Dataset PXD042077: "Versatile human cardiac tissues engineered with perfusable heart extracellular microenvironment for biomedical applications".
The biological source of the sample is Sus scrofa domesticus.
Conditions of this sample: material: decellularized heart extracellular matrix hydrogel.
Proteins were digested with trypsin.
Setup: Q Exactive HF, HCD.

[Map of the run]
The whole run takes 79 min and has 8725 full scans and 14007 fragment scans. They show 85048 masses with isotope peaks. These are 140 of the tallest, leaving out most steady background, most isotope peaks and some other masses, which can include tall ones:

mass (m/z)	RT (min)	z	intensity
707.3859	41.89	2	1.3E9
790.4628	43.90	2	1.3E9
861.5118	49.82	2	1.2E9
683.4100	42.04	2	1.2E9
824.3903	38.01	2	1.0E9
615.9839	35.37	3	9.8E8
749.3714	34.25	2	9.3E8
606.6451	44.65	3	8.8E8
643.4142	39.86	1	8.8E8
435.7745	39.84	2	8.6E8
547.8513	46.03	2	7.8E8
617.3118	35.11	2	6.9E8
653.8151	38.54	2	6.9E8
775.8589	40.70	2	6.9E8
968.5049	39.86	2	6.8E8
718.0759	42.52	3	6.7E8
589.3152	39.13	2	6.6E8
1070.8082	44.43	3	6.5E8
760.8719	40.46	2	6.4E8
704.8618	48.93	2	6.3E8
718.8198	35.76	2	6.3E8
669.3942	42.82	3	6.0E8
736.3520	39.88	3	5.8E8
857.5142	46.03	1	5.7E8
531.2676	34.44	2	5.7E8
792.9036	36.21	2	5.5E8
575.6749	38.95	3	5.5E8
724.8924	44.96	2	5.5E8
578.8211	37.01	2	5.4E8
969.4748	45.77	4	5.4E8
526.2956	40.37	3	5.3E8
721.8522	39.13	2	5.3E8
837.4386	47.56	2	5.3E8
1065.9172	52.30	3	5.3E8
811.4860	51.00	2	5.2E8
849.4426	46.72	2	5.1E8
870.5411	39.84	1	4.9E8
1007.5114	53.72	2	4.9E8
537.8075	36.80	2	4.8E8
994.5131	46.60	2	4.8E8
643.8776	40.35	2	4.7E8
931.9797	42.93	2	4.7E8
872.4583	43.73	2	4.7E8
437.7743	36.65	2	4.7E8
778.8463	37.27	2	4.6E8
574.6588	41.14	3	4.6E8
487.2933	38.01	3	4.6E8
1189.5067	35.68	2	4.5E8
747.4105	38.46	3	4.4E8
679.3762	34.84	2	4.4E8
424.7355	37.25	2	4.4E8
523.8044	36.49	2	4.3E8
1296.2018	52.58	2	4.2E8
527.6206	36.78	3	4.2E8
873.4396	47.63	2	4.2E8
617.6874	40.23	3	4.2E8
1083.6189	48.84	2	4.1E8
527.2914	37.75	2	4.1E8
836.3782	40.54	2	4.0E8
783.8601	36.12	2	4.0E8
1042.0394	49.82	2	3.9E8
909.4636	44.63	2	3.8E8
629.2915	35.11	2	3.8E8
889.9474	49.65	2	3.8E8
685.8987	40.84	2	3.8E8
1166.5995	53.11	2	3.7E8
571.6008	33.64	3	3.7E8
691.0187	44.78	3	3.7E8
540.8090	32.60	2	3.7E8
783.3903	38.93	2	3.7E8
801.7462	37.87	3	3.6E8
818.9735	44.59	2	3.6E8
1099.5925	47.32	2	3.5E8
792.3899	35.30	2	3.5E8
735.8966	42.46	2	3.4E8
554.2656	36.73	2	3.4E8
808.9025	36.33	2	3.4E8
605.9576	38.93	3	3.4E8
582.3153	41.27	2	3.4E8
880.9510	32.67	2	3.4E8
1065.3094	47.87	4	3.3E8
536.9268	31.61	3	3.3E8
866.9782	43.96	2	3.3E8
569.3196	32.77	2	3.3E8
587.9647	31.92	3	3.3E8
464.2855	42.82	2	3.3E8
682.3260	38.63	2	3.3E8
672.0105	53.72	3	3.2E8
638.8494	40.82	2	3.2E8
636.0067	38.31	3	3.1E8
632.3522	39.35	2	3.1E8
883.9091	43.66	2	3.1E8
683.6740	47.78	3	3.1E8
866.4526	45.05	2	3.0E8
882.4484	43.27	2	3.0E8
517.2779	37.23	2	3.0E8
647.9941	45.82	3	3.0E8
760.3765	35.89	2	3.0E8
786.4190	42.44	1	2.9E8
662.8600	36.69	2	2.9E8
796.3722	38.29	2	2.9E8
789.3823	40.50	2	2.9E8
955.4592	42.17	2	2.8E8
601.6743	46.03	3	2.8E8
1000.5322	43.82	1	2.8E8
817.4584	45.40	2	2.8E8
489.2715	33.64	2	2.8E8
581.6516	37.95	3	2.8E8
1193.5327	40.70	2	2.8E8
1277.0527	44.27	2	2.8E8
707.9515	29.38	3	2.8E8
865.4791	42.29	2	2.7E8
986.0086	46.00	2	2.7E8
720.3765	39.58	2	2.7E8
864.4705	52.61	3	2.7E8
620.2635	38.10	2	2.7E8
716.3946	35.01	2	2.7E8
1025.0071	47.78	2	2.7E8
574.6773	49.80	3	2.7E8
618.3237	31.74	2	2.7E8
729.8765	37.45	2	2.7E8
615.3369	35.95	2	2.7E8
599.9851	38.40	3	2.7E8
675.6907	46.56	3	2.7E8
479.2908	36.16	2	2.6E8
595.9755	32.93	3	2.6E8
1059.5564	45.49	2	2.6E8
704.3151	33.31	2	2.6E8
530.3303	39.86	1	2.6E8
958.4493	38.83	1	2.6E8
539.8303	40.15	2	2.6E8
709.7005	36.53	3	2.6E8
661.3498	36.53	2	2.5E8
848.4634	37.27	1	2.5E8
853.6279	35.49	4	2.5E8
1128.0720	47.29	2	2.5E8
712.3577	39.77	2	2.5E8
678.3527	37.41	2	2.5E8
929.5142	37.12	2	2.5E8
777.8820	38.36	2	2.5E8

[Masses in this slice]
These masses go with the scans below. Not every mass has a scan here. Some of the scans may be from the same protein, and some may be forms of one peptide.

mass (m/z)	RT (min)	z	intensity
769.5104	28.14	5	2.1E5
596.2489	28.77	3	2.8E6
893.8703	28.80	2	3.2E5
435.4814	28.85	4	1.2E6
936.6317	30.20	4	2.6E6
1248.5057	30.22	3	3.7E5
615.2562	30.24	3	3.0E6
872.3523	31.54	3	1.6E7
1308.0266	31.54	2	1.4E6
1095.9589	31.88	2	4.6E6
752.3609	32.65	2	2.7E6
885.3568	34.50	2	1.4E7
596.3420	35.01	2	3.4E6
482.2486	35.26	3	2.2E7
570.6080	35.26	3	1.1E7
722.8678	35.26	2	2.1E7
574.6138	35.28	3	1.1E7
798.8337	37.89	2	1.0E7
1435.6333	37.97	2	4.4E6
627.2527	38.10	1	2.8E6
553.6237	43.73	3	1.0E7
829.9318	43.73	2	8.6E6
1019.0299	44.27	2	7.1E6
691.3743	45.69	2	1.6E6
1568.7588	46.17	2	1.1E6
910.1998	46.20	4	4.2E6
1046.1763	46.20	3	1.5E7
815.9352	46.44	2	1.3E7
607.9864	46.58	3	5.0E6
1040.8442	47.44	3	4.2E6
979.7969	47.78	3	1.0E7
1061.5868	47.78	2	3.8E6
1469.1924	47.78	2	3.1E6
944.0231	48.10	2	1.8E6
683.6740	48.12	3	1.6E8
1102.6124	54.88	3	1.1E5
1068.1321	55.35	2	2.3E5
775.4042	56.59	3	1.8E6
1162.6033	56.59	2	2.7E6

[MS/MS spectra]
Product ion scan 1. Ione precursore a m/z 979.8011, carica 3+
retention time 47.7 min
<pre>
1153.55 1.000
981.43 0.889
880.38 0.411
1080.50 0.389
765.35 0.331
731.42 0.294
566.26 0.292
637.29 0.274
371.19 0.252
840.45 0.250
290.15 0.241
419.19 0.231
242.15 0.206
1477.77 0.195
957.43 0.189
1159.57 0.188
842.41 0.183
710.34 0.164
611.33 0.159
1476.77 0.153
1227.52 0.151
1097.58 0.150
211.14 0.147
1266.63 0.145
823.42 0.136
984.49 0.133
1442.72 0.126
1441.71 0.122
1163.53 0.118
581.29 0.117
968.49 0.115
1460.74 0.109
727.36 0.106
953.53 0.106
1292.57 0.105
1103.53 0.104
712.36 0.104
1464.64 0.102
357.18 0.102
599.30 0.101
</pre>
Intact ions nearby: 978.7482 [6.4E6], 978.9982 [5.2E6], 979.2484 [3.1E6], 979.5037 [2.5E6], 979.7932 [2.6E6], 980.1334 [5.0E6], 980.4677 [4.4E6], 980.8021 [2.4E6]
Ions assigned: {"290.15": "y(2)+", "419.19": "y(3)+", "566.26": "y(4)+", "637.29": "y(5)+", "765.35": "y(6)+", "880.38": "y(7)+", "981.43": "y(8)+", "1080.50": "y(9)+", "242.15": "b(2)+", "371.19": "b(3)+", "727.36": "b(6)+", "840.45": "b(7)+", "953.53": "b(8)+", "1163.53": "y(10)-CH4SO+", "1292.57": "y(11)-CH4SO+", "710.34": "b(6)-NH3+", "823.42": "b(7)-NH3+", "357.18": "internal LEN"}
Plausible peptides:
1) LQELENLIANLGTGDEM(+15.99)VTDQAFEDR (0.99)
Source protein: Laminin subunit gamma-1 (LAMC1, A0A8D0REQ7)

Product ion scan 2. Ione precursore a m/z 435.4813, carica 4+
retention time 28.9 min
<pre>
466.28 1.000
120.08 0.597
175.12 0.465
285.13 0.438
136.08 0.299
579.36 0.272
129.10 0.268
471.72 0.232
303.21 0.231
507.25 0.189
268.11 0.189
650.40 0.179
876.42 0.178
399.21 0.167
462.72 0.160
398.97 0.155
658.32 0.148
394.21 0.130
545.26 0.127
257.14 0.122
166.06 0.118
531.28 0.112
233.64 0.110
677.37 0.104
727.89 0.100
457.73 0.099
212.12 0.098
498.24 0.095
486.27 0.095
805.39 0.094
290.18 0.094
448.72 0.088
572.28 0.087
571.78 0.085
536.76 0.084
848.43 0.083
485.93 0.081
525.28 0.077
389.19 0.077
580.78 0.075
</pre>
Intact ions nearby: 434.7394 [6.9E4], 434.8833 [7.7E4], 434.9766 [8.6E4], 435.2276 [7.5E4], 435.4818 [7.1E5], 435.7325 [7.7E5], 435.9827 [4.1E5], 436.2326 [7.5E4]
Ions assigned: {"175.12": "y(1)+", "303.21": "y(2)+", "466.28": "y(3)+", "233.64": "y(3)++", "579.36": "y(4)+", "290.18": "y(4)++", "650.40": "y(5)+", "677.37": "y(11)++", "727.89": "y(12)++", "285.13": "b(2)+", "471.72": "b(8)++", "545.26": "b(9)++", "580.78": "b(10)++", "462.72": "b(8)-H2O++", "571.78": "b(10)-H2O++", "257.14": "a(2)+", "120.08": "immonium F", "136.08": "immonium Y", "572.28": "b(10)-H2O++ isotope"}
Plausible peptides:
1) FHTSRPESFAIYKR (0.99)
Source protein: Laminin subunit gamma-1 (LAMC1, A0A8D0REQ7)

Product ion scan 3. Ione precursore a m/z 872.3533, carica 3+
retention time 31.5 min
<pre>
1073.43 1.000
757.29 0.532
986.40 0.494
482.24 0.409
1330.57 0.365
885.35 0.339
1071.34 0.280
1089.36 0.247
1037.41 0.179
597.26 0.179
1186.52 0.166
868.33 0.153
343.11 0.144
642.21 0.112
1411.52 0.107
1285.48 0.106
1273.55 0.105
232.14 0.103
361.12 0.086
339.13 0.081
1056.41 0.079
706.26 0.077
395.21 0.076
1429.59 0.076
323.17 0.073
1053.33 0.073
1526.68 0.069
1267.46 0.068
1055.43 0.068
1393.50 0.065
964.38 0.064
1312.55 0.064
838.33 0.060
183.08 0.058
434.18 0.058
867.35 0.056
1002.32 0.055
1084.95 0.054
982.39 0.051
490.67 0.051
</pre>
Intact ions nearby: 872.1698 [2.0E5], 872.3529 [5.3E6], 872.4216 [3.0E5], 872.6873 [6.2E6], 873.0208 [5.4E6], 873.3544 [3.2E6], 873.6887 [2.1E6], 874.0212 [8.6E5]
Ions assigned: {"232.14": "y(2)+", "395.21": "y(3)+", "482.24": "y(4)+", "597.26": "y(5)+", "757.29": "y(6)+", "885.35": "y(7)+", "986.40": "y(8)+", "1073.43": "y(9)+", "1186.52": "y(10)+", "1273.55": "y(11)+", "1330.57": "y(12)+", "1526.68": "y(14)+", "361.12": "b(3)+", "1002.32": "b(8)+", "1089.36": "b(9)+", "1285.48": "b(11)+", "867.35": "y(7)-H2O+", "868.33": "y(7)-NH3+", "434.18": "y(7)-H2O++", "1055.43": "y(9)-H2O+", "1056.41": "y(9)-NH3+", "1312.55": "y(12)-H2O+", "183.08": "b(2)-H2O+", "343.11": "b(3)-H2O+", "1071.34": "b(9)-H2O+", "1267.46": "b(11)-H2O+", "1411.52": "b(13)-H2O+", "706.26": "b(13)-H2O++", "642.21": "internal PC(+57.02)HC(+57.02)S"}
Plausible peptides:
1) EAC(+57.02)SPC(+57.02)HC(+57.02)SPVGSLSTQC(+57.02)DSYGR (0.99)
Source protein: Laminin subunit gamma-1 (LAMC1, A0A8D0REQ7)

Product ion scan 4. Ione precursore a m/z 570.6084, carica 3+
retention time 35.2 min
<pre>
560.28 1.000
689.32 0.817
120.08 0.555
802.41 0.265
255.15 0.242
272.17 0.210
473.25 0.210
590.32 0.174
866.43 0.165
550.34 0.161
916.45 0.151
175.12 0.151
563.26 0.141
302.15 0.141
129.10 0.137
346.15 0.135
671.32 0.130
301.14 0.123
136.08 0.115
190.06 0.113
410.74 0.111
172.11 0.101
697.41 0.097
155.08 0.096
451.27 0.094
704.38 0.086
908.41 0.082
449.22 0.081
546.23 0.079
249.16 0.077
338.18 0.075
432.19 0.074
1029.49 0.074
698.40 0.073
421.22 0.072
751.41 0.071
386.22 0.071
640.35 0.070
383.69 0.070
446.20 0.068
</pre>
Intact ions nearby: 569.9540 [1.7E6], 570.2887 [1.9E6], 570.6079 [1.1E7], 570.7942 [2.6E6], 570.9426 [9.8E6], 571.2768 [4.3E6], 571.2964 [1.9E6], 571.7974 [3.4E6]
Ions assigned: {"175.12": "y(1)+", "272.17": "y(2)+", "386.22": "y(3)+", "473.25": "y(4)+", "560.28": "y(5)+", "689.32": "y(6)+", "802.41": "y(7)+", "916.45": "y(8)+", "346.15": "b(2)+", "908.41": "b(7)+", "255.15": "y(2)-NH3+", "671.32": "y(6)-H2O+", "446.20": "b(7)-NH3++", "190.06": "a(1)+", "155.08": "internal PG", "302.15": "internal PGF", "449.22": "internal PGFF", "563.26": "internal PGFFN", "120.08": "immonium F"}
Plausible peptides:
1) (+57.02)-C(+57.02)KPGFFNLESSNPR (0.70)
Source protein: Laminin subunit gamma-1 (LAMC1, A0A8D0REQ7), if the peptide is right

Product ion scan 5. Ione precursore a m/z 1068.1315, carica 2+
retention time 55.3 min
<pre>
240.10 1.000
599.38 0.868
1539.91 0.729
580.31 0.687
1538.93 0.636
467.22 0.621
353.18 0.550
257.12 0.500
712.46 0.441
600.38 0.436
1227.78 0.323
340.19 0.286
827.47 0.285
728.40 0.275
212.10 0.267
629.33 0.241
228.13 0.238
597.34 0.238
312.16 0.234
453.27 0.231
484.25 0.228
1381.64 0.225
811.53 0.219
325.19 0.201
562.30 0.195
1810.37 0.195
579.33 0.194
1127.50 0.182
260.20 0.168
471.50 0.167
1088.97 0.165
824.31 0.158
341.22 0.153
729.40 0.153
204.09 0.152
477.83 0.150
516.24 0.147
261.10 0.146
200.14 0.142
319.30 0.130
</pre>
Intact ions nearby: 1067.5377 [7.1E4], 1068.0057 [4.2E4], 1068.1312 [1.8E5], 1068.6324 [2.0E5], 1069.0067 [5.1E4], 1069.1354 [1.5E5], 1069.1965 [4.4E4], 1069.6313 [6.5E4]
Ions assigned: no assignments
Plausible peptides: no confident match

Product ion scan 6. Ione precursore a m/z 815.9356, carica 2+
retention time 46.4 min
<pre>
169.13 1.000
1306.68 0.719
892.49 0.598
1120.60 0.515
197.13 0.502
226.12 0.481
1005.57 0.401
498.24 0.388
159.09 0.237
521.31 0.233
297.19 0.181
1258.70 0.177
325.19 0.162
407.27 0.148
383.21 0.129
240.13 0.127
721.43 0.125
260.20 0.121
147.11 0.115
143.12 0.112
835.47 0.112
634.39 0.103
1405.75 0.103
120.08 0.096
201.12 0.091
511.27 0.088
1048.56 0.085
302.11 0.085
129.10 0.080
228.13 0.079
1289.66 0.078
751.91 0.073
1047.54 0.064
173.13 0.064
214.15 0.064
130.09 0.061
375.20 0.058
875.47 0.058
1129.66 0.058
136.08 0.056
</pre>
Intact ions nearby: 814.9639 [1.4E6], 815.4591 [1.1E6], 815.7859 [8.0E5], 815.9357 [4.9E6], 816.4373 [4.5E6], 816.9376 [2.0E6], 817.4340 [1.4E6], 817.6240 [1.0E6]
Ions assigned: {"147.11": "y(1)+", "260.20": "y(2)+", "407.27": "y(3)+", "521.31": "y(4)+", "634.39": "y(5)+", "721.43": "y(6)+", "835.47": "y(7)+", "892.49": "y(8)+", "1005.57": "y(9)+", "1120.60": "y(10)+", "1306.68": "y(11)+", "1405.75": "y(12)+", "751.91": "y(13)++", "226.12": "b(3)+", "325.19": "b(4)+", "511.27": "b(5)+", "129.10": "y(1)-H2O+", "130.09": "y(1)-NH3+", "875.47": "y(8)-NH3+", "1289.66": "y(11)-NH3+", "297.19": "a(4)+", "169.13": "internal PV-CO", "173.13": "internal SL-CO", "197.13": "internal PV", "201.12": "internal SL", "228.13": "internal LN", "302.11": "internal WD", "375.20": "internal LNF", "383.21": "internal PVW", "498.24": "internal PVWD", "120.08": "immonium F", "159.09": "immonium W"}
Plausible peptides:
1) GAPVWDLGNSLNFLK (0.99)
Source protein: Sulfhydryl oxidase (A0A8D0YZU2)

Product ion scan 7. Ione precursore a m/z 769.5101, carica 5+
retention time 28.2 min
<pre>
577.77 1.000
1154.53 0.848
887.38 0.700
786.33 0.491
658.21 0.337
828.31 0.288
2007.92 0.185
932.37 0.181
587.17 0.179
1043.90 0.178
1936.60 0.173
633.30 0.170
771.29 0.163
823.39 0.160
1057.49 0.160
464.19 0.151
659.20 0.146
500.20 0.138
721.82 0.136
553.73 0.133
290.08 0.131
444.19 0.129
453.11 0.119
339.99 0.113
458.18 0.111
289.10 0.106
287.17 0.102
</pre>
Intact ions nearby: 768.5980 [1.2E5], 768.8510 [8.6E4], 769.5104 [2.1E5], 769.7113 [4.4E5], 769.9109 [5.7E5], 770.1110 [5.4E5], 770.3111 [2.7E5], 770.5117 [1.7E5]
Ions assigned: {"464.19": "y(3)+", "786.33": "y(6)+", "887.38": "y(7)+", "444.19": "y(7)++", "1057.49": "y(9)+", "1154.53": "y(10)+", "577.77": "y(10)++", "721.82": "y(12)++", "290.08": "b(2)+", "587.17": "b(4)+", "658.21": "b(5)+", "771.29": "b(6)+", "828.31": "b(7)+", "458.18": "b(8)++", "633.30": "y(11)-NH3++", "289.10": "internal QC(+57.02)"}
Plausible peptides:
1) C(+57.02)EC(+57.02)HALGSTNGQC(+57.02)DVHTGQC(+57.02)EC(+57.02)QPGITGQHC(+57.02)ER (0.90)
Source protein: Laminin subunit gamma-1 (LAMC1, A0A8D0REQ7)

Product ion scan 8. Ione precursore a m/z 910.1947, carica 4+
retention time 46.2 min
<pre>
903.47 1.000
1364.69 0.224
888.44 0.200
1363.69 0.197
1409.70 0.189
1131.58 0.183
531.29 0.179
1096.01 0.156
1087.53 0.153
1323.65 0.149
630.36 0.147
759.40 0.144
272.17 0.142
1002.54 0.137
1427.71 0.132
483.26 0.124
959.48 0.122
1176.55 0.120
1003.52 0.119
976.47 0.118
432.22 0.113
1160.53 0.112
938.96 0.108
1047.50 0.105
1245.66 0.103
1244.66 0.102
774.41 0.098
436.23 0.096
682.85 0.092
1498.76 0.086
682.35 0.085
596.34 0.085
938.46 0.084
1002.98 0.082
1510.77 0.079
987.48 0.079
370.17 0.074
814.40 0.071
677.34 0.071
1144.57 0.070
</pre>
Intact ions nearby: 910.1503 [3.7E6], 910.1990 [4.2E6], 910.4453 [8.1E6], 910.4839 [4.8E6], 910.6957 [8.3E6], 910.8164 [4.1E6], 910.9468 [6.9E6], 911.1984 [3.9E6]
Ions assigned: no assignments
Plausible peptides: no confident match

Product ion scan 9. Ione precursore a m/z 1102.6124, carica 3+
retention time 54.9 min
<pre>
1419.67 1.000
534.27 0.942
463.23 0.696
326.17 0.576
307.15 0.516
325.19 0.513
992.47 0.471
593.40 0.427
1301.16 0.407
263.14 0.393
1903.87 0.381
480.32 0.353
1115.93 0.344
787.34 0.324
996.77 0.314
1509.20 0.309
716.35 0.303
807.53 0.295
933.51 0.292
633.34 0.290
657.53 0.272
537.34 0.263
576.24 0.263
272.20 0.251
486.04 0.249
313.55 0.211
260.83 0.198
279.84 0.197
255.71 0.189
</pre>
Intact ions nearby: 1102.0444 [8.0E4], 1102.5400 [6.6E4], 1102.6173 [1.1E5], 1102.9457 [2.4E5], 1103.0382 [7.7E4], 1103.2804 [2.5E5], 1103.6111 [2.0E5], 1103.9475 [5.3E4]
Ions assigned: {"307.15": "y(2)+", "463.23": "y(4)+", "534.27": "y(5)+", "633.34": "y(6)+", "992.47": "y(9)+", "1419.67": "y(14)+", "593.40": "b(6)+", "807.53": "b(8)+", "325.19": "internal LPN", "326.17": "internal PID"}
Plausible peptides:
1) GLLPLVTILGLPNLPIDFPTSAAC(+57.02)QAVAGVC(+57.02)K (0.90)
Source protein: E3 ubiquitin-protein ligase HUWE1 (HUWE1, A0A4X1V1Y8)

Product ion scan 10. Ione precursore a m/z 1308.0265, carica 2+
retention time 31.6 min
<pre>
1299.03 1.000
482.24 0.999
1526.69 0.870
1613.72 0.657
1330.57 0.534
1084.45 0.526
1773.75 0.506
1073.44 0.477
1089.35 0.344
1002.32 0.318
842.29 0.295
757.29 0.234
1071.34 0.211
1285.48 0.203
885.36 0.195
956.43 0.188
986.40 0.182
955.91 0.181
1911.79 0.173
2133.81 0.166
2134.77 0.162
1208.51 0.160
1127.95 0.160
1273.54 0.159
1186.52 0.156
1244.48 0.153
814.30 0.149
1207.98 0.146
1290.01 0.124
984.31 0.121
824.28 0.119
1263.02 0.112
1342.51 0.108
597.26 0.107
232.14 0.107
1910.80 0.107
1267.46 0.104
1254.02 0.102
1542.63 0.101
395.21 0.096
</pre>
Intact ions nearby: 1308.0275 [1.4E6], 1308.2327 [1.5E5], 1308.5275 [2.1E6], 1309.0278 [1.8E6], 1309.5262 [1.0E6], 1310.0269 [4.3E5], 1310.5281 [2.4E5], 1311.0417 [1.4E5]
Same neutral mass as scan 3, in a different charge state and at about the same time. Shared peaks include that scan's y(6)+, y(7)+, y(8)+, y(9)+, y(10)+, y(11)+, y(12)+ and y(14)+.
Ions assigned: {"232.14": "y(2)+", "395.21": "y(3)+", "482.24": "y(4)+", "597.26": "y(5)+", "757.29": "y(6)+", "885.36": "y(7)+", "986.40": "y(8)+", "1073.44": "y(9)+", "1186.52": "y(10)+", "1273.54": "y(11)+", "1330.57": "y(12)+", "1526.69": "y(14)+", "1613.72": "y(15)+", "1773.75": "y(16)+", "1910.80": "y(17)+", "955.91": "y(17)++", "1084.45": "y(19)++", "1127.95": "y(20)++", "1207.98": "y(21)++", "842.29": "b(7)+", "1002.32": "b(8)+", "1089.35": "b(9)+", "1285.48": "b(11)+", "1342.51": "b(12)+", "1542.63": "b(14)+", "2133.81": "b(19)+", "824.28": "b(7)-H2O+", "984.31": "b(8)-H2O+", "1071.34": "b(9)-H2O+", "1267.46": "b(11)-H2O+", "814.30": "a(7)+", "1299.03": "parent-H2O++"}
Plausible peptides:
1) EAC(+57.02)SPC(+57.02)HC(+57.02)SPVGSLSTQC(+57.02)DSYGR (0.99)
Source protein: Laminin subunit gamma-1 (LAMC1, A0A8D0REQ7)

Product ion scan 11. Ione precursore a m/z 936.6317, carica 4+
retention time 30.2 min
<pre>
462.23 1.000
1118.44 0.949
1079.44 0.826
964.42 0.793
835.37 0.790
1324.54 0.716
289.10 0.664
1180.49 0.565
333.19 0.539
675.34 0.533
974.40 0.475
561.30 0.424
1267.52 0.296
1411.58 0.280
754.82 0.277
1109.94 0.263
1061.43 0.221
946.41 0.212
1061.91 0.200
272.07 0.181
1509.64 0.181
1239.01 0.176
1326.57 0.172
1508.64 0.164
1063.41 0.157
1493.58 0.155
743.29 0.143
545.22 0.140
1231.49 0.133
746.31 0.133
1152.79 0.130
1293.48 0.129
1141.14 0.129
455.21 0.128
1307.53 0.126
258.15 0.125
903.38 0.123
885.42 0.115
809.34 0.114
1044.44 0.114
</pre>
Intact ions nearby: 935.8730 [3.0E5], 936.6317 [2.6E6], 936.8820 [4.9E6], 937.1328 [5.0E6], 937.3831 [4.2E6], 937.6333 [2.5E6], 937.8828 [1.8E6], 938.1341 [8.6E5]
Ions assigned: {"333.19": "y(3)+", "462.23": "y(4)+", "561.30": "y(5)+", "675.34": "y(6)+", "835.37": "y(7)+", "964.42": "y(8)+", "1079.44": "y(9)+", "1180.49": "y(10)+", "1267.52": "y(11)+", "1324.54": "y(12)+", "1411.58": "y(13)+", "1508.64": "y(14)+", "754.82": "y(14)++", "289.10": "b(2)+", "743.29": "b(6)+", "1061.43": "b(18)++", "1118.44": "b(19)++", "1239.01": "b(22)++", "946.41": "y(8)-H2O+", "1307.53": "y(12)-NH3+", "272.07": "b(2)-NH3+", "1109.94": "b(19)-NH3++", "455.21": "internal PGYH", "545.22": "internal PSGSTD", "1509.64": "y(14)+ isotope"}
Plausible peptides:
1) C(+57.02)QPGYHSLTEAGC(+57.02)RPC(+57.02)SC(+57.02)NPSGSTDEC(+57.02)NVETGR (0.99)
Source protein: Laminin subunit gamma-1 (LAMC1, A0A8D0REQ7)

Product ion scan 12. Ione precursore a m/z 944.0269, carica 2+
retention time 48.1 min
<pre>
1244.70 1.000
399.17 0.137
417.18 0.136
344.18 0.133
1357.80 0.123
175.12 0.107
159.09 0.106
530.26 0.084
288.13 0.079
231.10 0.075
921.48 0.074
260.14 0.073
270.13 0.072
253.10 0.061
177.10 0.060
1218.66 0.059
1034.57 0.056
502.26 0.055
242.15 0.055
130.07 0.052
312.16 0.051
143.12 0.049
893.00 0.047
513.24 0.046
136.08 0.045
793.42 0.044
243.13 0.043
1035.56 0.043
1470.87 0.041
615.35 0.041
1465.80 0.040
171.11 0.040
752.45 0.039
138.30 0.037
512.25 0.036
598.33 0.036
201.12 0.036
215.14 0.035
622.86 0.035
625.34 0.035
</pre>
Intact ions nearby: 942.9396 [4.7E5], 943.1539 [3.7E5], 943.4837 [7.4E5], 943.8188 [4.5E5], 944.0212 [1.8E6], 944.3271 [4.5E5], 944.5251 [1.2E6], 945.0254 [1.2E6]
Ions assigned: {"175.12": "y(1)+", "793.42": "y(6)+", "921.48": "y(7)+", "1034.57": "y(8)+", "1244.70": "y(10)+", "622.86": "y(10)++", "1357.80": "y(11)+", "1470.87": "y(12)+", "288.13": "b(2)+", "417.18": "b(3)+", "530.26": "b(4)+", "270.13": "b(2)-H2O+", "399.17": "b(3)-H2O+", "512.25": "b(4)-H2O+", "625.34": "b(5)-H2O+", "260.14": "a(2)+", "502.26": "a(4)+", "215.14": "internal EL-CO", "231.10": "internal TE", "242.15": "internal LQ", "243.13": "internal EL", "344.18": "internal TEL", "136.08": "immonium Y", "159.09": "immonium W"}
Plausible peptides:
1) WTELLPLLQQYEVVR (0.99)
Source protein: Ribonuclease inhibitor (RNH1, P10775)

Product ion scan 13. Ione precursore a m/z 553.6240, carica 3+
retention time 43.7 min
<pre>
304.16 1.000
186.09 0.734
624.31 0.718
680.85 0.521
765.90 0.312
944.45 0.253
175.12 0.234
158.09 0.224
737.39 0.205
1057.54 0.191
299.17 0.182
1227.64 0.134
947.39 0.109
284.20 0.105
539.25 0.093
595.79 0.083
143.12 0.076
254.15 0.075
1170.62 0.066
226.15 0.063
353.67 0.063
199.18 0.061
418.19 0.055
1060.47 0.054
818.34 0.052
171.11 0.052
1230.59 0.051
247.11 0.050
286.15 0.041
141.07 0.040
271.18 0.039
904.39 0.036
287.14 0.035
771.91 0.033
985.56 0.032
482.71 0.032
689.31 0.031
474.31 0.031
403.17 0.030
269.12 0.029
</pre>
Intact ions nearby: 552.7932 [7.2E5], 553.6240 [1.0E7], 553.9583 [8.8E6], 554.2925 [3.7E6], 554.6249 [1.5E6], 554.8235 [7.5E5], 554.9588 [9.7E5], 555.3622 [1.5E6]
Ions assigned: {"175.12": "y(1)+", "624.31": "y(10)++", "680.85": "y(11)++", "765.90": "y(13)++", "299.17": "b(3)+", "158.09": "y(1)-NH3+", "1230.59": "y(10)-NH3+", "271.18": "a(3)+", "284.20": "internal VAL"}
Plausible peptides:
1) QVALRSC(+57.02)NQSRPSR (0.90)
Source protein: Endogenous retrovirus group K member 25 Pol (A0A287A0G8)

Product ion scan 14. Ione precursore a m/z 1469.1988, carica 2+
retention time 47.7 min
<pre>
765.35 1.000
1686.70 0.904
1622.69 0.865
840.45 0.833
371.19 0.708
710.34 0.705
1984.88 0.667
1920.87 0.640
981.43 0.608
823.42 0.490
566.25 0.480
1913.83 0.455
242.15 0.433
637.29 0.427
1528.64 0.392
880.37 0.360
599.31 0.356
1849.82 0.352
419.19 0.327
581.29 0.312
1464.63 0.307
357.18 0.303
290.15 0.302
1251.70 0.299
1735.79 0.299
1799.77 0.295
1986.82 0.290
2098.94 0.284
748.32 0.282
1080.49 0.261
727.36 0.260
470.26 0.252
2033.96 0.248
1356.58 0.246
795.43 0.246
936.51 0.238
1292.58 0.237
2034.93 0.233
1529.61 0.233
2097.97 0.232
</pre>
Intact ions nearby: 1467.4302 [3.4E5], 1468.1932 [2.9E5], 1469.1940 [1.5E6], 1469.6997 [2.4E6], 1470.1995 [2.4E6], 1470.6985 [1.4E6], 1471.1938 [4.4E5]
The same neutral mass as scan 1, at another charge and at about the same time. The peaks in common include scan 1's y(2)+, y(3)+, y(4)+, y(5)+, y(6)+, y(7)+, y(8)+ and y(9)+.
Ions assigned: {"290.15": "y(2)+", "419.19": "y(3)+", "566.25": "y(4)+", "637.29": "y(5)+", "765.35": "y(6)+", "880.37": "y(7)+", "981.43": "y(8)+", "1080.49": "y(9)+", "1356.58": "y(11)+", "1528.64": "y(13)+", "1686.70": "y(15)+", "1799.77": "y(16)+", "1913.83": "y(17)+", "1984.88": "y(18)+", "2097.97": "y(19)+", "242.15": "b(2)+", "371.19": "b(3)+", "727.36": "b(6)+", "840.45": "b(7)+", "1251.70": "b(11)+", "748.32": "y(6)-NH3+", "1292.58": "y(11)-CH4SO+", "1464.63": "y(13)-CH4SO+", "1622.69": "y(15)-CH4SO+", "1735.79": "y(16)-CH4SO+", "1849.82": "y(17)-CH4SO+", "710.34": "b(6)-NH3+", "823.42": "b(7)-NH3+", "936.51": "b(8)-NH3+", "357.18": "internal LEN", "470.26": "internal LENL"}
Plausible peptides:
1) LQELENLIANLGTGDEM(+15.99)VTDQAFEDR (0.99)
Source protein: Laminin subunit gamma-1 (LAMC1, A0A8D0REQ7)

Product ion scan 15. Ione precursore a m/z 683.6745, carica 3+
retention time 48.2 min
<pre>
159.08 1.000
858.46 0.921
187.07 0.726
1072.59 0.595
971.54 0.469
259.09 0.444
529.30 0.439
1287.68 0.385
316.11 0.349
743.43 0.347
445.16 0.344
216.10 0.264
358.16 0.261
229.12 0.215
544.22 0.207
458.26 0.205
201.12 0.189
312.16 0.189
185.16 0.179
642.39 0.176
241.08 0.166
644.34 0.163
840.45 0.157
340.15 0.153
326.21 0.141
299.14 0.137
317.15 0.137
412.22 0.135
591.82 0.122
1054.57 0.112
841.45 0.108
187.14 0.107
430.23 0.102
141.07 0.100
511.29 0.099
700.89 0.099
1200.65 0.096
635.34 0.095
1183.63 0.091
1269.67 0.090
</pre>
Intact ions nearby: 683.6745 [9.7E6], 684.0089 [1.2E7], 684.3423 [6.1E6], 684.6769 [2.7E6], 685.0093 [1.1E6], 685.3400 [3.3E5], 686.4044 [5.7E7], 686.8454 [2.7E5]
Ions assigned: no assignments
Plausible peptides: unidentified

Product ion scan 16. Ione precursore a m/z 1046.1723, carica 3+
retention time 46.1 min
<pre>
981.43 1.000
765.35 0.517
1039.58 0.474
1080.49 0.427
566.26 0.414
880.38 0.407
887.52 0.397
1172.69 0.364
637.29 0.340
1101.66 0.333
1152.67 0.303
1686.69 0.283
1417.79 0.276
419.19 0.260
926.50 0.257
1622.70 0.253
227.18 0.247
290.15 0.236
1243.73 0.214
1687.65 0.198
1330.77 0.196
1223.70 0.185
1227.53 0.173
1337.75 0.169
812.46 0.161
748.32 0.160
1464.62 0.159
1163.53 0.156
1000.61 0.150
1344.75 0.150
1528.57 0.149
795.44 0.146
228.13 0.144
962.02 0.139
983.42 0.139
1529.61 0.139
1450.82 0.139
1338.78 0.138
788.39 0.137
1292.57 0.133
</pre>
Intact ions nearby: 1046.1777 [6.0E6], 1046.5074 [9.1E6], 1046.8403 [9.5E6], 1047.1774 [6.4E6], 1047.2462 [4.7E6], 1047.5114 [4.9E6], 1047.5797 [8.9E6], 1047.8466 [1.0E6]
Compared with scan 14, this peptide measures about 199.11 Da heavier. Recurring here: that scan's y(3)+, y(4)+, y(5)+, y(6)+, y(7)+, y(8)+, y(9)+ and y(15)+. Shifted by that mass: scan 14's b(7)+ to 1039.58 (b(9)+ here), b(11)+ to 1450.82 (b(13)+ here).
Ions assigned: {"290.15": "y(2)+", "419.19": "y(3)+", "566.26": "y(4)+", "637.29": "y(5)+", "765.35": "y(6)+", "880.38": "y(7)+", "981.43": "y(8)+", "1080.49": "y(9)+", "1227.53": "y(10)+", "1686.69": "y(15)+", "812.46": "b(7)+", "926.50": "b(8)+", "1039.58": "b(9)+", "1152.67": "b(10)+", "1223.70": "b(11)+", "1337.75": "b(12)+", "1450.82": "b(13)+", "748.32": "y(6)-NH3+", "1163.53": "y(10)-CH4SO+", "1464.62": "y(13)-CH4SO+", "1622.70": "y(15)-CH4SO+", "795.44": "b(7)-NH3+", "227.18": "internal LI", "228.13": "internal NL"}
Plausible peptides:
1) AKLQELENLIANLGTGDEM(+15.99)VTDQAFEDR (0.99)
Source protein: Laminin subunit gamma-1 (LAMC1, A0A8D0REQ7)

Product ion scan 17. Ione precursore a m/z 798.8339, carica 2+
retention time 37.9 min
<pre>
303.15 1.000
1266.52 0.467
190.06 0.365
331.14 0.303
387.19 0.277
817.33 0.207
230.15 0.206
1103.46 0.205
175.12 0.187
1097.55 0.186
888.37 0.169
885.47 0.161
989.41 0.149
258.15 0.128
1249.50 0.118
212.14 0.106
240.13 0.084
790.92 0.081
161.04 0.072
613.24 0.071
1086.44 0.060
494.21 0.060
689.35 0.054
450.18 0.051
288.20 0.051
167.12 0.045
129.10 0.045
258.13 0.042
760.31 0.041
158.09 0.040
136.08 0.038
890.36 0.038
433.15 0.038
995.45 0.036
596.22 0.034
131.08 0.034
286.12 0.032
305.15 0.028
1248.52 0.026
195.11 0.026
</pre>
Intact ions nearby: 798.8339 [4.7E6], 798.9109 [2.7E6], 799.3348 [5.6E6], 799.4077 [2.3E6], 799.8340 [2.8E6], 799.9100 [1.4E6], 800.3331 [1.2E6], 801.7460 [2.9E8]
Ions assigned: {"175.12": "y(1)+", "450.18": "y(3)+", "613.24": "y(4)+", "760.31": "y(5)+", "817.33": "y(6)+", "888.37": "y(7)+", "989.41": "y(8)+", "1103.46": "y(9)+", "1266.52": "y(10)+", "331.14": "b(2)+", "494.21": "b(3)+", "158.09": "y(1)-NH3+", "433.15": "y(3)-NH3+", "596.22": "y(4)-NH3+", "1086.44": "y(9)-NH3+", "1248.52": "y(10)-H2O+", "1249.50": "y(10)-NH3+", "190.06": "a(1)+", "303.15": "a(2)+", "136.08": "immonium Y"}
Plausible peptides:
1) (+57.02)-C(+57.02)IYNTAGFYC(+57.02)DR (0.50)
Source protein: Laminin subunit gamma-1 (LAMC1, A0A8D0REQ7), if the peptide is right

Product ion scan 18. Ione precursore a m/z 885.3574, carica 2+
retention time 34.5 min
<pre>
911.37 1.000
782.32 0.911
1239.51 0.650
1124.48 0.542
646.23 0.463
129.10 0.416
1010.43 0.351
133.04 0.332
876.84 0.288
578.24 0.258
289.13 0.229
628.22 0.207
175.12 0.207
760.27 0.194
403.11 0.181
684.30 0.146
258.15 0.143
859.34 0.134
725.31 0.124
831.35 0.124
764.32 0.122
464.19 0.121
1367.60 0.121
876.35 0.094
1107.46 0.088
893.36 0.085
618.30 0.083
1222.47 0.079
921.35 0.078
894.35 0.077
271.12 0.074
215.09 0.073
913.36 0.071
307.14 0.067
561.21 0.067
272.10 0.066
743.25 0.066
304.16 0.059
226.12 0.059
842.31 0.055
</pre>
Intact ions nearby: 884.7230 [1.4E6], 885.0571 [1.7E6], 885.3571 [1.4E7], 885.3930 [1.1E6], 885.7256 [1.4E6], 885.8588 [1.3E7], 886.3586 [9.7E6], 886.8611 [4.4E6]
Ions assigned: no assignments
Plausible peptides: not identified

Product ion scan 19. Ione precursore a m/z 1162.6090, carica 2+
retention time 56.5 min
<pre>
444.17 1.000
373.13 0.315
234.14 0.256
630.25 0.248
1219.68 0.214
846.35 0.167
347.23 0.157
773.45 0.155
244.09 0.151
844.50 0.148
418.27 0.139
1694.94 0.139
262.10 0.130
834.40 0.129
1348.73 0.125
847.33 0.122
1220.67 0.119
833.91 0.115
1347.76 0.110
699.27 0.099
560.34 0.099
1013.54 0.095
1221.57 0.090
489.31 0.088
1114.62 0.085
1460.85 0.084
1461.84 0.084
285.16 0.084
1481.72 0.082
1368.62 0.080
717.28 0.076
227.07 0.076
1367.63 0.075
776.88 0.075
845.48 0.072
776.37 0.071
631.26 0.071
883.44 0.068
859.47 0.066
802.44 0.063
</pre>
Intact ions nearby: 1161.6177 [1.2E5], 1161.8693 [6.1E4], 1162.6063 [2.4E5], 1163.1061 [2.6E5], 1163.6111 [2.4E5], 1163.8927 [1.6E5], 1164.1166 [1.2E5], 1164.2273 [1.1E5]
Ions assigned: {"234.14": "y(2)+", "347.23": "y(3)+", "418.27": "y(4)+", "489.31": "y(5)+", "560.34": "y(6)+", "773.45": "y(9)+", "844.50": "y(10)+", "1219.68": "y(13)+", "1347.76": "y(14)+", "1460.85": "y(15)+", "1694.94": "y(17)+", "373.13": "b(3)+", "444.17": "b(4)+", "630.25": "b(5)+", "717.28": "b(6)+", "1367.63": "b(11)+", "776.37": "b(13)++", "227.07": "b(2)-H2O+", "699.27": "b(6)-H2O+", "846.35": "b(7)-H2O+", "847.33": "b(7)-NH3+", "244.09": "internal DQ", "285.16": "internal AGGV", "1368.62": "b(11)+ isotope", "1461.84": "y(15)+ isotope"}
Plausible peptides:
1) (+42.01)-SDQAWSFLKDFLAGGVAAAISK (0.90)
Source protein: ADP/ATP translocase (SLC25A4, A0A4X1VRN7)

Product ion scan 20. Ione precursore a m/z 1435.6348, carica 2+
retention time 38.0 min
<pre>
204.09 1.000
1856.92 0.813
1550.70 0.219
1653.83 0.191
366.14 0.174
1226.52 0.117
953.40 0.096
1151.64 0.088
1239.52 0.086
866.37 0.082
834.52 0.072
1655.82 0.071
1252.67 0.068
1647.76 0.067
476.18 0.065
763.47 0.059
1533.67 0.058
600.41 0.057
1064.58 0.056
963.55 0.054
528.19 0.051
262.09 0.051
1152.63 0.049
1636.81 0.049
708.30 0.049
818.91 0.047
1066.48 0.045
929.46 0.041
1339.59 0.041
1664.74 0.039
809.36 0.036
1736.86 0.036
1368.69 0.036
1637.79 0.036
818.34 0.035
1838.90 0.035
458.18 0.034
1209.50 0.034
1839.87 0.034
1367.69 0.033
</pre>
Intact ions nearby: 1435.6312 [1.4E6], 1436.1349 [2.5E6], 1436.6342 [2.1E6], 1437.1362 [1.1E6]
Ions assigned: {"600.41": "y(5)+", "763.47": "y(6)+", "834.52": "y(7)+", "963.55": "y(8)+", "1064.58": "y(9)+", "1151.64": "y(10)+", "1252.67": "y(11)+", "1367.69": "y(12)+", "204.09": "oxonium HexNAc", "366.14": "oxonium HexHexNAc", "528.19": "oxonium Hex2HexNAc", "1653.83": "Y0+", "1856.92": "Y1+", "1368.69": "y(12)+ isotope"}
Plausible peptides:
1) TAN(+1216.42)DTSTEAYNLLLK (0.90)
Source protein: Laminin subunit gamma-1 (LAMC1, A0A8D0REQ7)

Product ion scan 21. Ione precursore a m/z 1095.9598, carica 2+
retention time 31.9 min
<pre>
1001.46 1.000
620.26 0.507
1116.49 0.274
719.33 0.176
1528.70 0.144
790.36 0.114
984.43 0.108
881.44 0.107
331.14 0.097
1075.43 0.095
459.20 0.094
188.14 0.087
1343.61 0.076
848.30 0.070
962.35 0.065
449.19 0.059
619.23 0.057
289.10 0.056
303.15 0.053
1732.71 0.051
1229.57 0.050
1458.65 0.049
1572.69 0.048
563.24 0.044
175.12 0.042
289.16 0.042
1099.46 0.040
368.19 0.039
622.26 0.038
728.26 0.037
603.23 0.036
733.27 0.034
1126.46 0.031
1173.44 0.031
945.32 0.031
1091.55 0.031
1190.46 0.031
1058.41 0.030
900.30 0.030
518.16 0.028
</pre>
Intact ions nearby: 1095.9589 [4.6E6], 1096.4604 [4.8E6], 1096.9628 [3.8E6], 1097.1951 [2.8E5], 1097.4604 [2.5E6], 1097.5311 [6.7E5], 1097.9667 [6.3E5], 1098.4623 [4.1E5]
Ions assigned: {"175.12": "y(1)+", "289.16": "y(2)+", "449.19": "y(3)+", "563.24": "y(4)+", "620.26": "y(5)+", "719.33": "y(6)+", "790.36": "y(7)+", "1001.46": "y(9)+", "1116.49": "y(10)+", "1229.57": "y(11)+", "1343.61": "y(12)+", "1458.65": "y(13)+", "1572.69": "y(14)+", "1732.71": "y(15)+", "331.14": "b(2)+", "459.20": "b(3)+", "619.23": "b(4)+", "733.27": "b(5)+", "848.30": "b(6)+", "962.35": "b(7)+", "1075.43": "b(8)+", "1190.46": "b(9)+", "603.23": "y(5)-NH3+", "984.43": "y(9)-NH3+", "1099.46": "y(10)-NH3+", "945.32": "b(7)-NH3+", "1058.41": "b(8)-NH3+", "1173.44": "b(9)-NH3+", "303.15": "a(2)+", "289.10": "internal C(+57.02)Q", "518.16": "internal QC(+57.02)ND"}
Plausible peptides:
1) (+57.02)-LC(+57.02)QC(+57.02)NDNIDPNAVGNC(+57.02)NR (0.75)
Source protein: Laminin subunit gamma-1 (LAMC1, A0A8D0REQ7), if the peptide is right

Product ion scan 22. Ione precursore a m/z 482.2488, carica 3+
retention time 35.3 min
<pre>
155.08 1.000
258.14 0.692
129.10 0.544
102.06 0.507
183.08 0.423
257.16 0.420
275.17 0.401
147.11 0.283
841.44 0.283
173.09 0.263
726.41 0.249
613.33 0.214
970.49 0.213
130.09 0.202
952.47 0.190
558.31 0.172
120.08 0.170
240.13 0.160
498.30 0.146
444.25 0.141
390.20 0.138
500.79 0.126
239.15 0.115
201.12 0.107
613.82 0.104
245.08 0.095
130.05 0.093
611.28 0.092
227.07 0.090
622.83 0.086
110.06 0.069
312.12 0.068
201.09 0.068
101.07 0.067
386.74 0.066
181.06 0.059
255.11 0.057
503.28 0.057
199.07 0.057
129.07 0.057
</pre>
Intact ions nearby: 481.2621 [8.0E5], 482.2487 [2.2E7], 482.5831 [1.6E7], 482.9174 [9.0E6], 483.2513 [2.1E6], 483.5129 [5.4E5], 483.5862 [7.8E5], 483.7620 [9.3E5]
Ions assigned: {"147.11": "y(1)+", "275.17": "y(2)+", "390.20": "y(3)+", "503.28": "y(4)+", "386.74": "y(6)++", "444.25": "y(7)++", "500.79": "y(8)++", "558.31": "y(9)++", "622.83": "y(10)++", "201.09": "b(2)+", "129.10": "y(1)-H2O+", "130.09": "y(1)-NH3+", "257.16": "y(2)-H2O+", "258.14": "y(2)-NH3+", "613.82": "y(10)-H2O++", "183.08": "b(2)-H2O+", "312.12": "b(3)-H2O+", "102.06": "a(1)+", "173.09": "a(2)+", "227.07": "internal ED-H2O", "245.08": "internal ED", "498.30": "internal LDRL", "101.07": "immonium Q"}
Plausible peptides:
1) EAEDLDRLIDQK (0.99)
Source protein: Laminin subunit gamma-1 (LAMC1, A0A8D0REQ7)

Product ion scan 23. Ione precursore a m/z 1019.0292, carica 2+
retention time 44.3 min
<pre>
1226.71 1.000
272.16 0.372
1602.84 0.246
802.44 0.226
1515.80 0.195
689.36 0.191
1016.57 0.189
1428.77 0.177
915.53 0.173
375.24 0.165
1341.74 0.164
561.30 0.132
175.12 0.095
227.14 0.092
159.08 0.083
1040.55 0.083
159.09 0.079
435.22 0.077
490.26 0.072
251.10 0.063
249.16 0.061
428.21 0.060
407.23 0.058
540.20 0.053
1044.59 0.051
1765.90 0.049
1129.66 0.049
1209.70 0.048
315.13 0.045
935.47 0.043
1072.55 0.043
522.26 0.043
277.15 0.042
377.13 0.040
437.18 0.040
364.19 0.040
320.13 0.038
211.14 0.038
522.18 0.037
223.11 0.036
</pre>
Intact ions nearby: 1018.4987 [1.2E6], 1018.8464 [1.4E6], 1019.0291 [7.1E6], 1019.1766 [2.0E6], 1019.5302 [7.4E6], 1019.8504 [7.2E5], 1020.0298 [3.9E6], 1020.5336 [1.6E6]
Ions assigned: {"175.12": "y(1)+", "375.24": "y(3)+", "490.26": "y(4)+", "561.30": "y(5)+", "689.36": "y(6)+", "802.44": "y(7)+", "915.53": "y(8)+", "1016.57": "y(9)+", "1129.66": "y(10)+", "1226.71": "y(11)+", "1341.74": "y(12)+", "1428.77": "y(13)+", "1515.80": "y(14)+", "1602.84": "y(15)+", "1765.90": "y(16)+", "159.08": "b(2)+", "272.16": "b(3)+", "435.22": "b(4)+", "522.26": "b(5)+", "407.23": "a(4)+", "211.14": "internal PL", "223.11": "internal YS-CO", "249.16": "internal LY-CO", "251.10": "internal YS", "277.15": "internal LY", "315.13": "internal QAD", "364.19": "internal LYS", "377.13": "internal SSSD", "428.21": "internal LQAD"}
Plausible peptides:
1) SALYSSSDPLTLLQADTVR (0.99)
Source protein: Sulfhydryl oxidase (A0A8D0YZU2)

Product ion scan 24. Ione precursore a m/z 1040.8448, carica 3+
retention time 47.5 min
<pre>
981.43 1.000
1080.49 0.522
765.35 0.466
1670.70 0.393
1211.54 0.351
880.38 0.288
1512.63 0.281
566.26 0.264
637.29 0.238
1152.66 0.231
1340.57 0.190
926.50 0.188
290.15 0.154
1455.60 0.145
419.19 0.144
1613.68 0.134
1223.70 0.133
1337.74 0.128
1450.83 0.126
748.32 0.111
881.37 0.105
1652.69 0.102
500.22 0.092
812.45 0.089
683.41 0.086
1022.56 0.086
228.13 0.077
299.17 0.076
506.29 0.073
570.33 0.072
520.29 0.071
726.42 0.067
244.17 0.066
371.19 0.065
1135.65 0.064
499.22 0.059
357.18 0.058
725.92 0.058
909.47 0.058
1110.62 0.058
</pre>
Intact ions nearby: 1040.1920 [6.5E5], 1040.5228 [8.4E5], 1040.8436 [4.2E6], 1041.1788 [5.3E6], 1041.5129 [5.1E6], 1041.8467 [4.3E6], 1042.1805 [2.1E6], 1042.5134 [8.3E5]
Relative to scan 16, this peptide measures about 15.98 Da lighter. Shared peaks include scan 16's y(2)+, y(3)+, y(4)+, y(5)+, y(6)+, y(7)+, y(8)+ and y(9)+. Shifted by that mass: that scan's y(10)+ to 1211.54, y(15)+ to 1670.70.
Ions assigned: {"290.15": "y(2)+", "419.19": "y(3)+", "566.26": "y(4)+", "637.29": "y(5)+", "765.35": "y(6)+", "880.38": "y(7)+", "981.43": "y(8)+", "1080.49": "y(9)+", "1211.54": "y(10)+", "1340.57": "y(11)+", "1455.60": "y(12)+", "1512.63": "y(13)+", "1613.68": "y(14)+", "1670.70": "y(15)+", "570.33": "b(5)+", "683.41": "b(6)+", "812.45": "b(7)+", "926.50": "b(8)+", "520.29": "b(9)++", "1152.66": "b(10)+", "1223.70": "b(11)+", "1337.74": "b(12)+", "1450.83": "b(13)+", "725.92": "b(13)++", "748.32": "y(6)-NH3+", "1652.69": "y(15)-H2O+", "909.47": "b(8)-NH3+", "1022.56": "b(9)-NH3+", "1135.65": "b(10)-NH3+", "228.13": "internal NL", "299.17": "internal IAN", "357.18": "internal LEN", "371.19": "internal LQE", "726.42": "b(13)++ isotope"}
Plausible peptides:
1) AKLQELENLIANLGTGDEMVTDQAFEDR (0.99)
Source protein: Laminin subunit gamma-1 (LAMC1, A0A8D0REQ7)

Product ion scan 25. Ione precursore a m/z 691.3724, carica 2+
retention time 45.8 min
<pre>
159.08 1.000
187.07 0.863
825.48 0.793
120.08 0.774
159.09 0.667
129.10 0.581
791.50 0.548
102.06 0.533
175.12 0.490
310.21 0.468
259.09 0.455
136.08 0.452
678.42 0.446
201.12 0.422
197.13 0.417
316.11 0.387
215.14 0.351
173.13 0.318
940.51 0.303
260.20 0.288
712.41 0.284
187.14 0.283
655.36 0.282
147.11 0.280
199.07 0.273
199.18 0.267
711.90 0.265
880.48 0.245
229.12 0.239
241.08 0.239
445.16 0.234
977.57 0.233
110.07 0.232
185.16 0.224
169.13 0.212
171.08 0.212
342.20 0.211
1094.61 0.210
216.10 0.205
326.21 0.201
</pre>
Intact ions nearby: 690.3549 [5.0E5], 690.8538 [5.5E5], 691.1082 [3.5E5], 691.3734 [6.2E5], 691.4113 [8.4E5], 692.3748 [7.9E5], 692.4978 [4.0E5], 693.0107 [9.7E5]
Ions assigned: {"147.11": "y(1)+", "260.20": "y(2)+", "678.42": "y(6)+", "791.50": "y(7)+", "977.57": "y(8)+", "129.10": "y(1)-H2O+", "199.07": "b(2)-H2O+", "102.06": "a(1)+", "120.08": "immonium F", "159.09": "immonium W"}
Plausible peptides:
1) ESSTWLTAFVLK (0.90)
Source protein: C4a anaphylatoxin (A0A8D1JAI8)

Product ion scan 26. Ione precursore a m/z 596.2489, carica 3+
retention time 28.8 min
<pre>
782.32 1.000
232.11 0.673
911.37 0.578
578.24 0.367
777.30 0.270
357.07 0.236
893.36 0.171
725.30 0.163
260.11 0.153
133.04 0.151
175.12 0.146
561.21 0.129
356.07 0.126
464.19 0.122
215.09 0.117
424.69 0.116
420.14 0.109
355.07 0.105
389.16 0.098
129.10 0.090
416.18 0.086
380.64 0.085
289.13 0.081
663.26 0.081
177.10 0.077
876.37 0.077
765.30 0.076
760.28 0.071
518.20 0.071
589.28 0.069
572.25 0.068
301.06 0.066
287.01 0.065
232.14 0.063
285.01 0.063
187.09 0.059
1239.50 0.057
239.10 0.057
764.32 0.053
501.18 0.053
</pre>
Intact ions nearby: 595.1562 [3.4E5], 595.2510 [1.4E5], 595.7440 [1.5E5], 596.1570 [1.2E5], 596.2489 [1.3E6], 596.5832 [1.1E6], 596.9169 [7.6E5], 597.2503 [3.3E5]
Ions assigned: {"175.12": "y(1)+", "464.19": "y(3)+", "578.24": "y(4)+", "725.30": "y(5)+", "782.32": "y(6)+", "911.37": "y(7)+", "1239.50": "y(10)+", "764.32": "y(12)++", "260.11": "b(2)+", "420.14": "b(3)+", "663.26": "b(5)+", "777.30": "b(6)+", "389.16": "b(6)++", "876.37": "b(7)+", "561.21": "y(4)-NH3+", "765.30": "y(6)-NH3+", "893.36": "y(7)-H2O+", "760.28": "b(6)-NH3+", "380.64": "b(6)-NH3++", "133.04": "a(1)+", "232.11": "a(2)+", "289.13": "internal C(+57.02)K", "518.20": "internal C(+57.02)KDN"}
Plausible peptides:
1) C(+57.02)VC(+57.02)KDNVEGFNC(+57.02)ER (0.99)
Source protein: Laminin subunit gamma-1 (LAMC1, A0A8D0REQ7)

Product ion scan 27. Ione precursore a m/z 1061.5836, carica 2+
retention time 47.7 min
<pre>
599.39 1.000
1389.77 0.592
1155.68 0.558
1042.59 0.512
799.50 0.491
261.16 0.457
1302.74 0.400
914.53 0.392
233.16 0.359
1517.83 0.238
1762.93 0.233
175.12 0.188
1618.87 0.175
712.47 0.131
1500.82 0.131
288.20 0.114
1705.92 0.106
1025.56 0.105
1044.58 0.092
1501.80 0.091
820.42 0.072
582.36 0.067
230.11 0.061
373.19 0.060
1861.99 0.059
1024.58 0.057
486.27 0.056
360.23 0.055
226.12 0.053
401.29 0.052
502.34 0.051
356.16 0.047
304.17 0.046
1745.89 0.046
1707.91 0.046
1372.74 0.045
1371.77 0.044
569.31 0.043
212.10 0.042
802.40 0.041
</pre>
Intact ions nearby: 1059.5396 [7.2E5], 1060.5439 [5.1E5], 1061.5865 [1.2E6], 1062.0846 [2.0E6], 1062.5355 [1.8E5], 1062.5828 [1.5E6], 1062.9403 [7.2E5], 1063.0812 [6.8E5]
Ions assigned: {"175.12": "y(1)+", "288.20": "y(2)+", "401.29": "y(3)+", "502.34": "y(4)+", "599.39": "y(5)+", "712.47": "y(6)+", "799.50": "y(7)+", "914.53": "y(8)+", "1042.59": "y(9)+", "1155.68": "y(10)+", "1302.74": "y(11)+", "1389.77": "y(12)+", "1517.83": "y(13)+", "1618.87": "y(14)+", "1705.92": "y(15)+", "1762.93": "y(16)+", "261.16": "b(2)+", "360.23": "b(3)+", "820.42": "b(8)+", "582.36": "y(5)-NH3+", "1024.58": "y(9)-H2O+", "1025.56": "y(9)-NH3+", "1371.77": "y(12)-H2O+", "1372.74": "y(12)-NH3+", "1500.82": "y(13)-NH3+", "486.27": "b(5)-H2O+", "802.40": "b(8)-H2O+", "233.16": "a(2)+", "212.10": "internal TQ-H2O", "230.11": "internal TQ", "304.17": "internal FVG"}
Plausible peptides:
1) LFVGSTQSFLQDSLPTLLR (0.99)
Source protein: Hemicentin-2 (HMCN2, F1S0Y1)

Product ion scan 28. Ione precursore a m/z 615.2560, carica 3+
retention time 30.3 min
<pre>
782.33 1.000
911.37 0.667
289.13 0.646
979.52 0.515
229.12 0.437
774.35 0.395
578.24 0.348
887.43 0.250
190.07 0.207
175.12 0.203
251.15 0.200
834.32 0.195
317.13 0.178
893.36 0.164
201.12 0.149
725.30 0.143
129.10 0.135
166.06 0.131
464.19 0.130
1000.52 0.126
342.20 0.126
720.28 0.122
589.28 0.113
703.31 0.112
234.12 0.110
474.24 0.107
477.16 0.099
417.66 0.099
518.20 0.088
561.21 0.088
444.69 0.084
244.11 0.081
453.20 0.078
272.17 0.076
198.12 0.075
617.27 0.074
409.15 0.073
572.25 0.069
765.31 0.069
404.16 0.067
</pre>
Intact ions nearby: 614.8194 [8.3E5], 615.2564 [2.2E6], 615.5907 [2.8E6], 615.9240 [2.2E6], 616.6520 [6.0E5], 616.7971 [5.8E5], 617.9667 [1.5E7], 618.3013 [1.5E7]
Relative to scan 26, the neutral mass is about 57.02 Da heavier. Recurring here: that scan's y(1)+, y(3)+, y(4)+, y(5)+, y(6)+ and y(7)+. Shifted by that mass, divided by the ion's charge: scan 26's b(2)+ to 317.13, b(3)+ to 477.16, b(5)+ to 720.28, b(6)+ to 834.32, b(6)++ to 417.66.
Ions assigned: {"175.12": "y(1)+", "464.19": "y(3)+", "578.24": "y(4)+", "725.30": "y(5)+", "782.33": "y(6)+", "911.37": "y(7)+", "317.13": "b(2)+", "477.16": "b(3)+", "720.28": "b(5)+", "834.32": "b(6)+", "417.66": "b(6)++", "561.21": "y(4)-NH3+", "893.36": "y(7)-H2O+", "409.15": "b(6)-NH3++", "190.07": "a(1)+", "289.13": "a(2)+", "201.12": "internal VE-CO", "229.12": "internal VE", "404.16": "internal C(+57.02)KD", "518.20": "internal C(+57.02)KDN"}
Plausible peptides:
1) (+57.02)-C(+57.02)VC(+57.02)KDNVEGFNC(+57.02)ER (0.75)
Source protein: Laminin subunit gamma-1 (LAMC1, A0A8D0REQ7), if the peptide is right

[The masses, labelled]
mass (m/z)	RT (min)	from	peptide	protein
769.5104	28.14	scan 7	C(+57.02)EC(+57.02)HALGSTNGQC(+57.02)DVHTGQC(+57.02)EC(+57.02)QPGITGQHC(+57.02)ER	LAMC1
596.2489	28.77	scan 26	C(+57.02)VC(+57.02)KDNVEGFNC(+57.02)ER	LAMC1
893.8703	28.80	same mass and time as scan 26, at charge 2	C(+57.02)VC(+57.02)KDNVEGFNC(+57.02)ER	LAMC1
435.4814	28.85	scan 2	FHTSRPESFAIYKR	LAMC1
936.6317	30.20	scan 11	C(+57.02)QPGYHSLTEAGC(+57.02)RPC(+57.02)SC(+57.02)NPSGSTDEC(+57.02)NVETGR	LAMC1
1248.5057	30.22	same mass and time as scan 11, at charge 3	C(+57.02)QPGYHSLTEAGC(+57.02)RPC(+57.02)SC(+57.02)NPSGSTDEC(+57.02)NVETGR	LAMC1
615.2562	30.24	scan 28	(+57.02)-C(+57.02)VC(+57.02)KDNVEGFNC(+57.02)ER (uncertain)	LAMC1, if the peptide is right
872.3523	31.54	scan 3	EAC(+57.02)SPC(+57.02)HC(+57.02)SPVGSLSTQC(+57.02)DSYGR	LAMC1
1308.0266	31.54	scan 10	EAC(+57.02)SPC(+57.02)HC(+57.02)SPVGSLSTQC(+57.02)DSYGR	LAMC1
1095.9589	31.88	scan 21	(+57.02)-LC(+57.02)QC(+57.02)NDNIDPNAVGNC(+57.02)NR (uncertain)	LAMC1, if the peptide is right
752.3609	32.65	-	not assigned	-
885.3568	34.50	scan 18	not assigned	-
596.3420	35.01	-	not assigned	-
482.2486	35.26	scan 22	EAEDLDRLIDQK	LAMC1
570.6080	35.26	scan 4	(+57.02)-C(+57.02)KPGFFNLESSNPR (uncertain)	LAMC1, if the peptide is right
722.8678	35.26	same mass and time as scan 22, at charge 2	EAEDLDRLIDQK	LAMC1
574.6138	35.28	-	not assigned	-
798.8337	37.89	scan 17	(+57.02)-C(+57.02)IYNTAGFYC(+57.02)DR (uncertain)	LAMC1, if the peptide is right
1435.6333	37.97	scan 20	TAN(+1216.42)DTSTEAYNLLLK	LAMC1
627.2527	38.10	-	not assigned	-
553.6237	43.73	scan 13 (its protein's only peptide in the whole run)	QVALRSC(+57.02)NQSRPSR	Endogenous retrovirus group K member 25 Pol (A0A287A0G8) (rests on one peptide)
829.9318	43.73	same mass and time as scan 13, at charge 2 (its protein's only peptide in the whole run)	QVALRSC(+57.02)NQSRPSR	Endogenous retrovirus group K member 25 Pol (A0A287A0G8) (rests on one peptide)
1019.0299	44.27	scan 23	SALYSSSDPLTLLQADTVR	Sulfhydryl oxidase (A0A8D0YZU2)
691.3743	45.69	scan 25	ESSTWLTAFVLK	C4a anaphylatoxin (A0A8D1JAI8)
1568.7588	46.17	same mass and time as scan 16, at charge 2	AKLQELENLIANLGTGDEM(+15.99)VTDQAFEDR	LAMC1
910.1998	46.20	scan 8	not assigned	-
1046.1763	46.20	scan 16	AKLQELENLIANLGTGDEM(+15.99)VTDQAFEDR	LAMC1
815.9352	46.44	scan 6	GAPVWDLGNSLNFLK	Sulfhydryl oxidase (A0A8D0YZU2)
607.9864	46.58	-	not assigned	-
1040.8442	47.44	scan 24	AKLQELENLIANLGTGDEMVTDQAFEDR	LAMC1
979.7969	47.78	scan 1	LQELENLIANLGTGDEM(+15.99)VTDQAFEDR	LAMC1
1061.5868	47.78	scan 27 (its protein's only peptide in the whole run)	LFVGSTQSFLQDSLPTLLR	HMCN2 (rests on one peptide)
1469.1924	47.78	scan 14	LQELENLIANLGTGDEM(+15.99)VTDQAFEDR	LAMC1
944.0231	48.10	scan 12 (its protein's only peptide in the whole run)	WTELLPLLQQYEVVR	RNH1 (rests on one peptide)
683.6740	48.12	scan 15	not assigned	-
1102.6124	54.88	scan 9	GLLPLVTILGLPNLPIDFPTSAAC(+57.02)QAVAGVC(+57.02)K	HUWE1
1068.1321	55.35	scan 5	not assigned	-
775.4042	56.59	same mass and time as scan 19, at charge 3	(+42.01)-SDQAWSFLKDFLAGGVAAAISK	SLC25A4
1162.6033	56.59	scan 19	(+42.01)-SDQAWSFLKDFLAGGVAAAISK	SLC25A4

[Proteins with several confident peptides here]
- Scans 1, 2, 3, 7, 10, 11, 14, 16, 20, 22, 24 and 26: 9 peptides of Laminin subunit gamma-1 (LAMC1, A0A8D0REQ7). These scans cover residues 151-164, 392-414, 429-475, 934-966, 1046-1073, 1202-1216 and 1291-1302 of its 1608 residues. Scans 4, 17, 21 and 28 may belong here too.
- Scans 6 and 23: 2 peptides of Sulfhydryl oxidase (A0A8D0YZU2). These scans cover residues 165-183 and 650-664 of its 874 residues.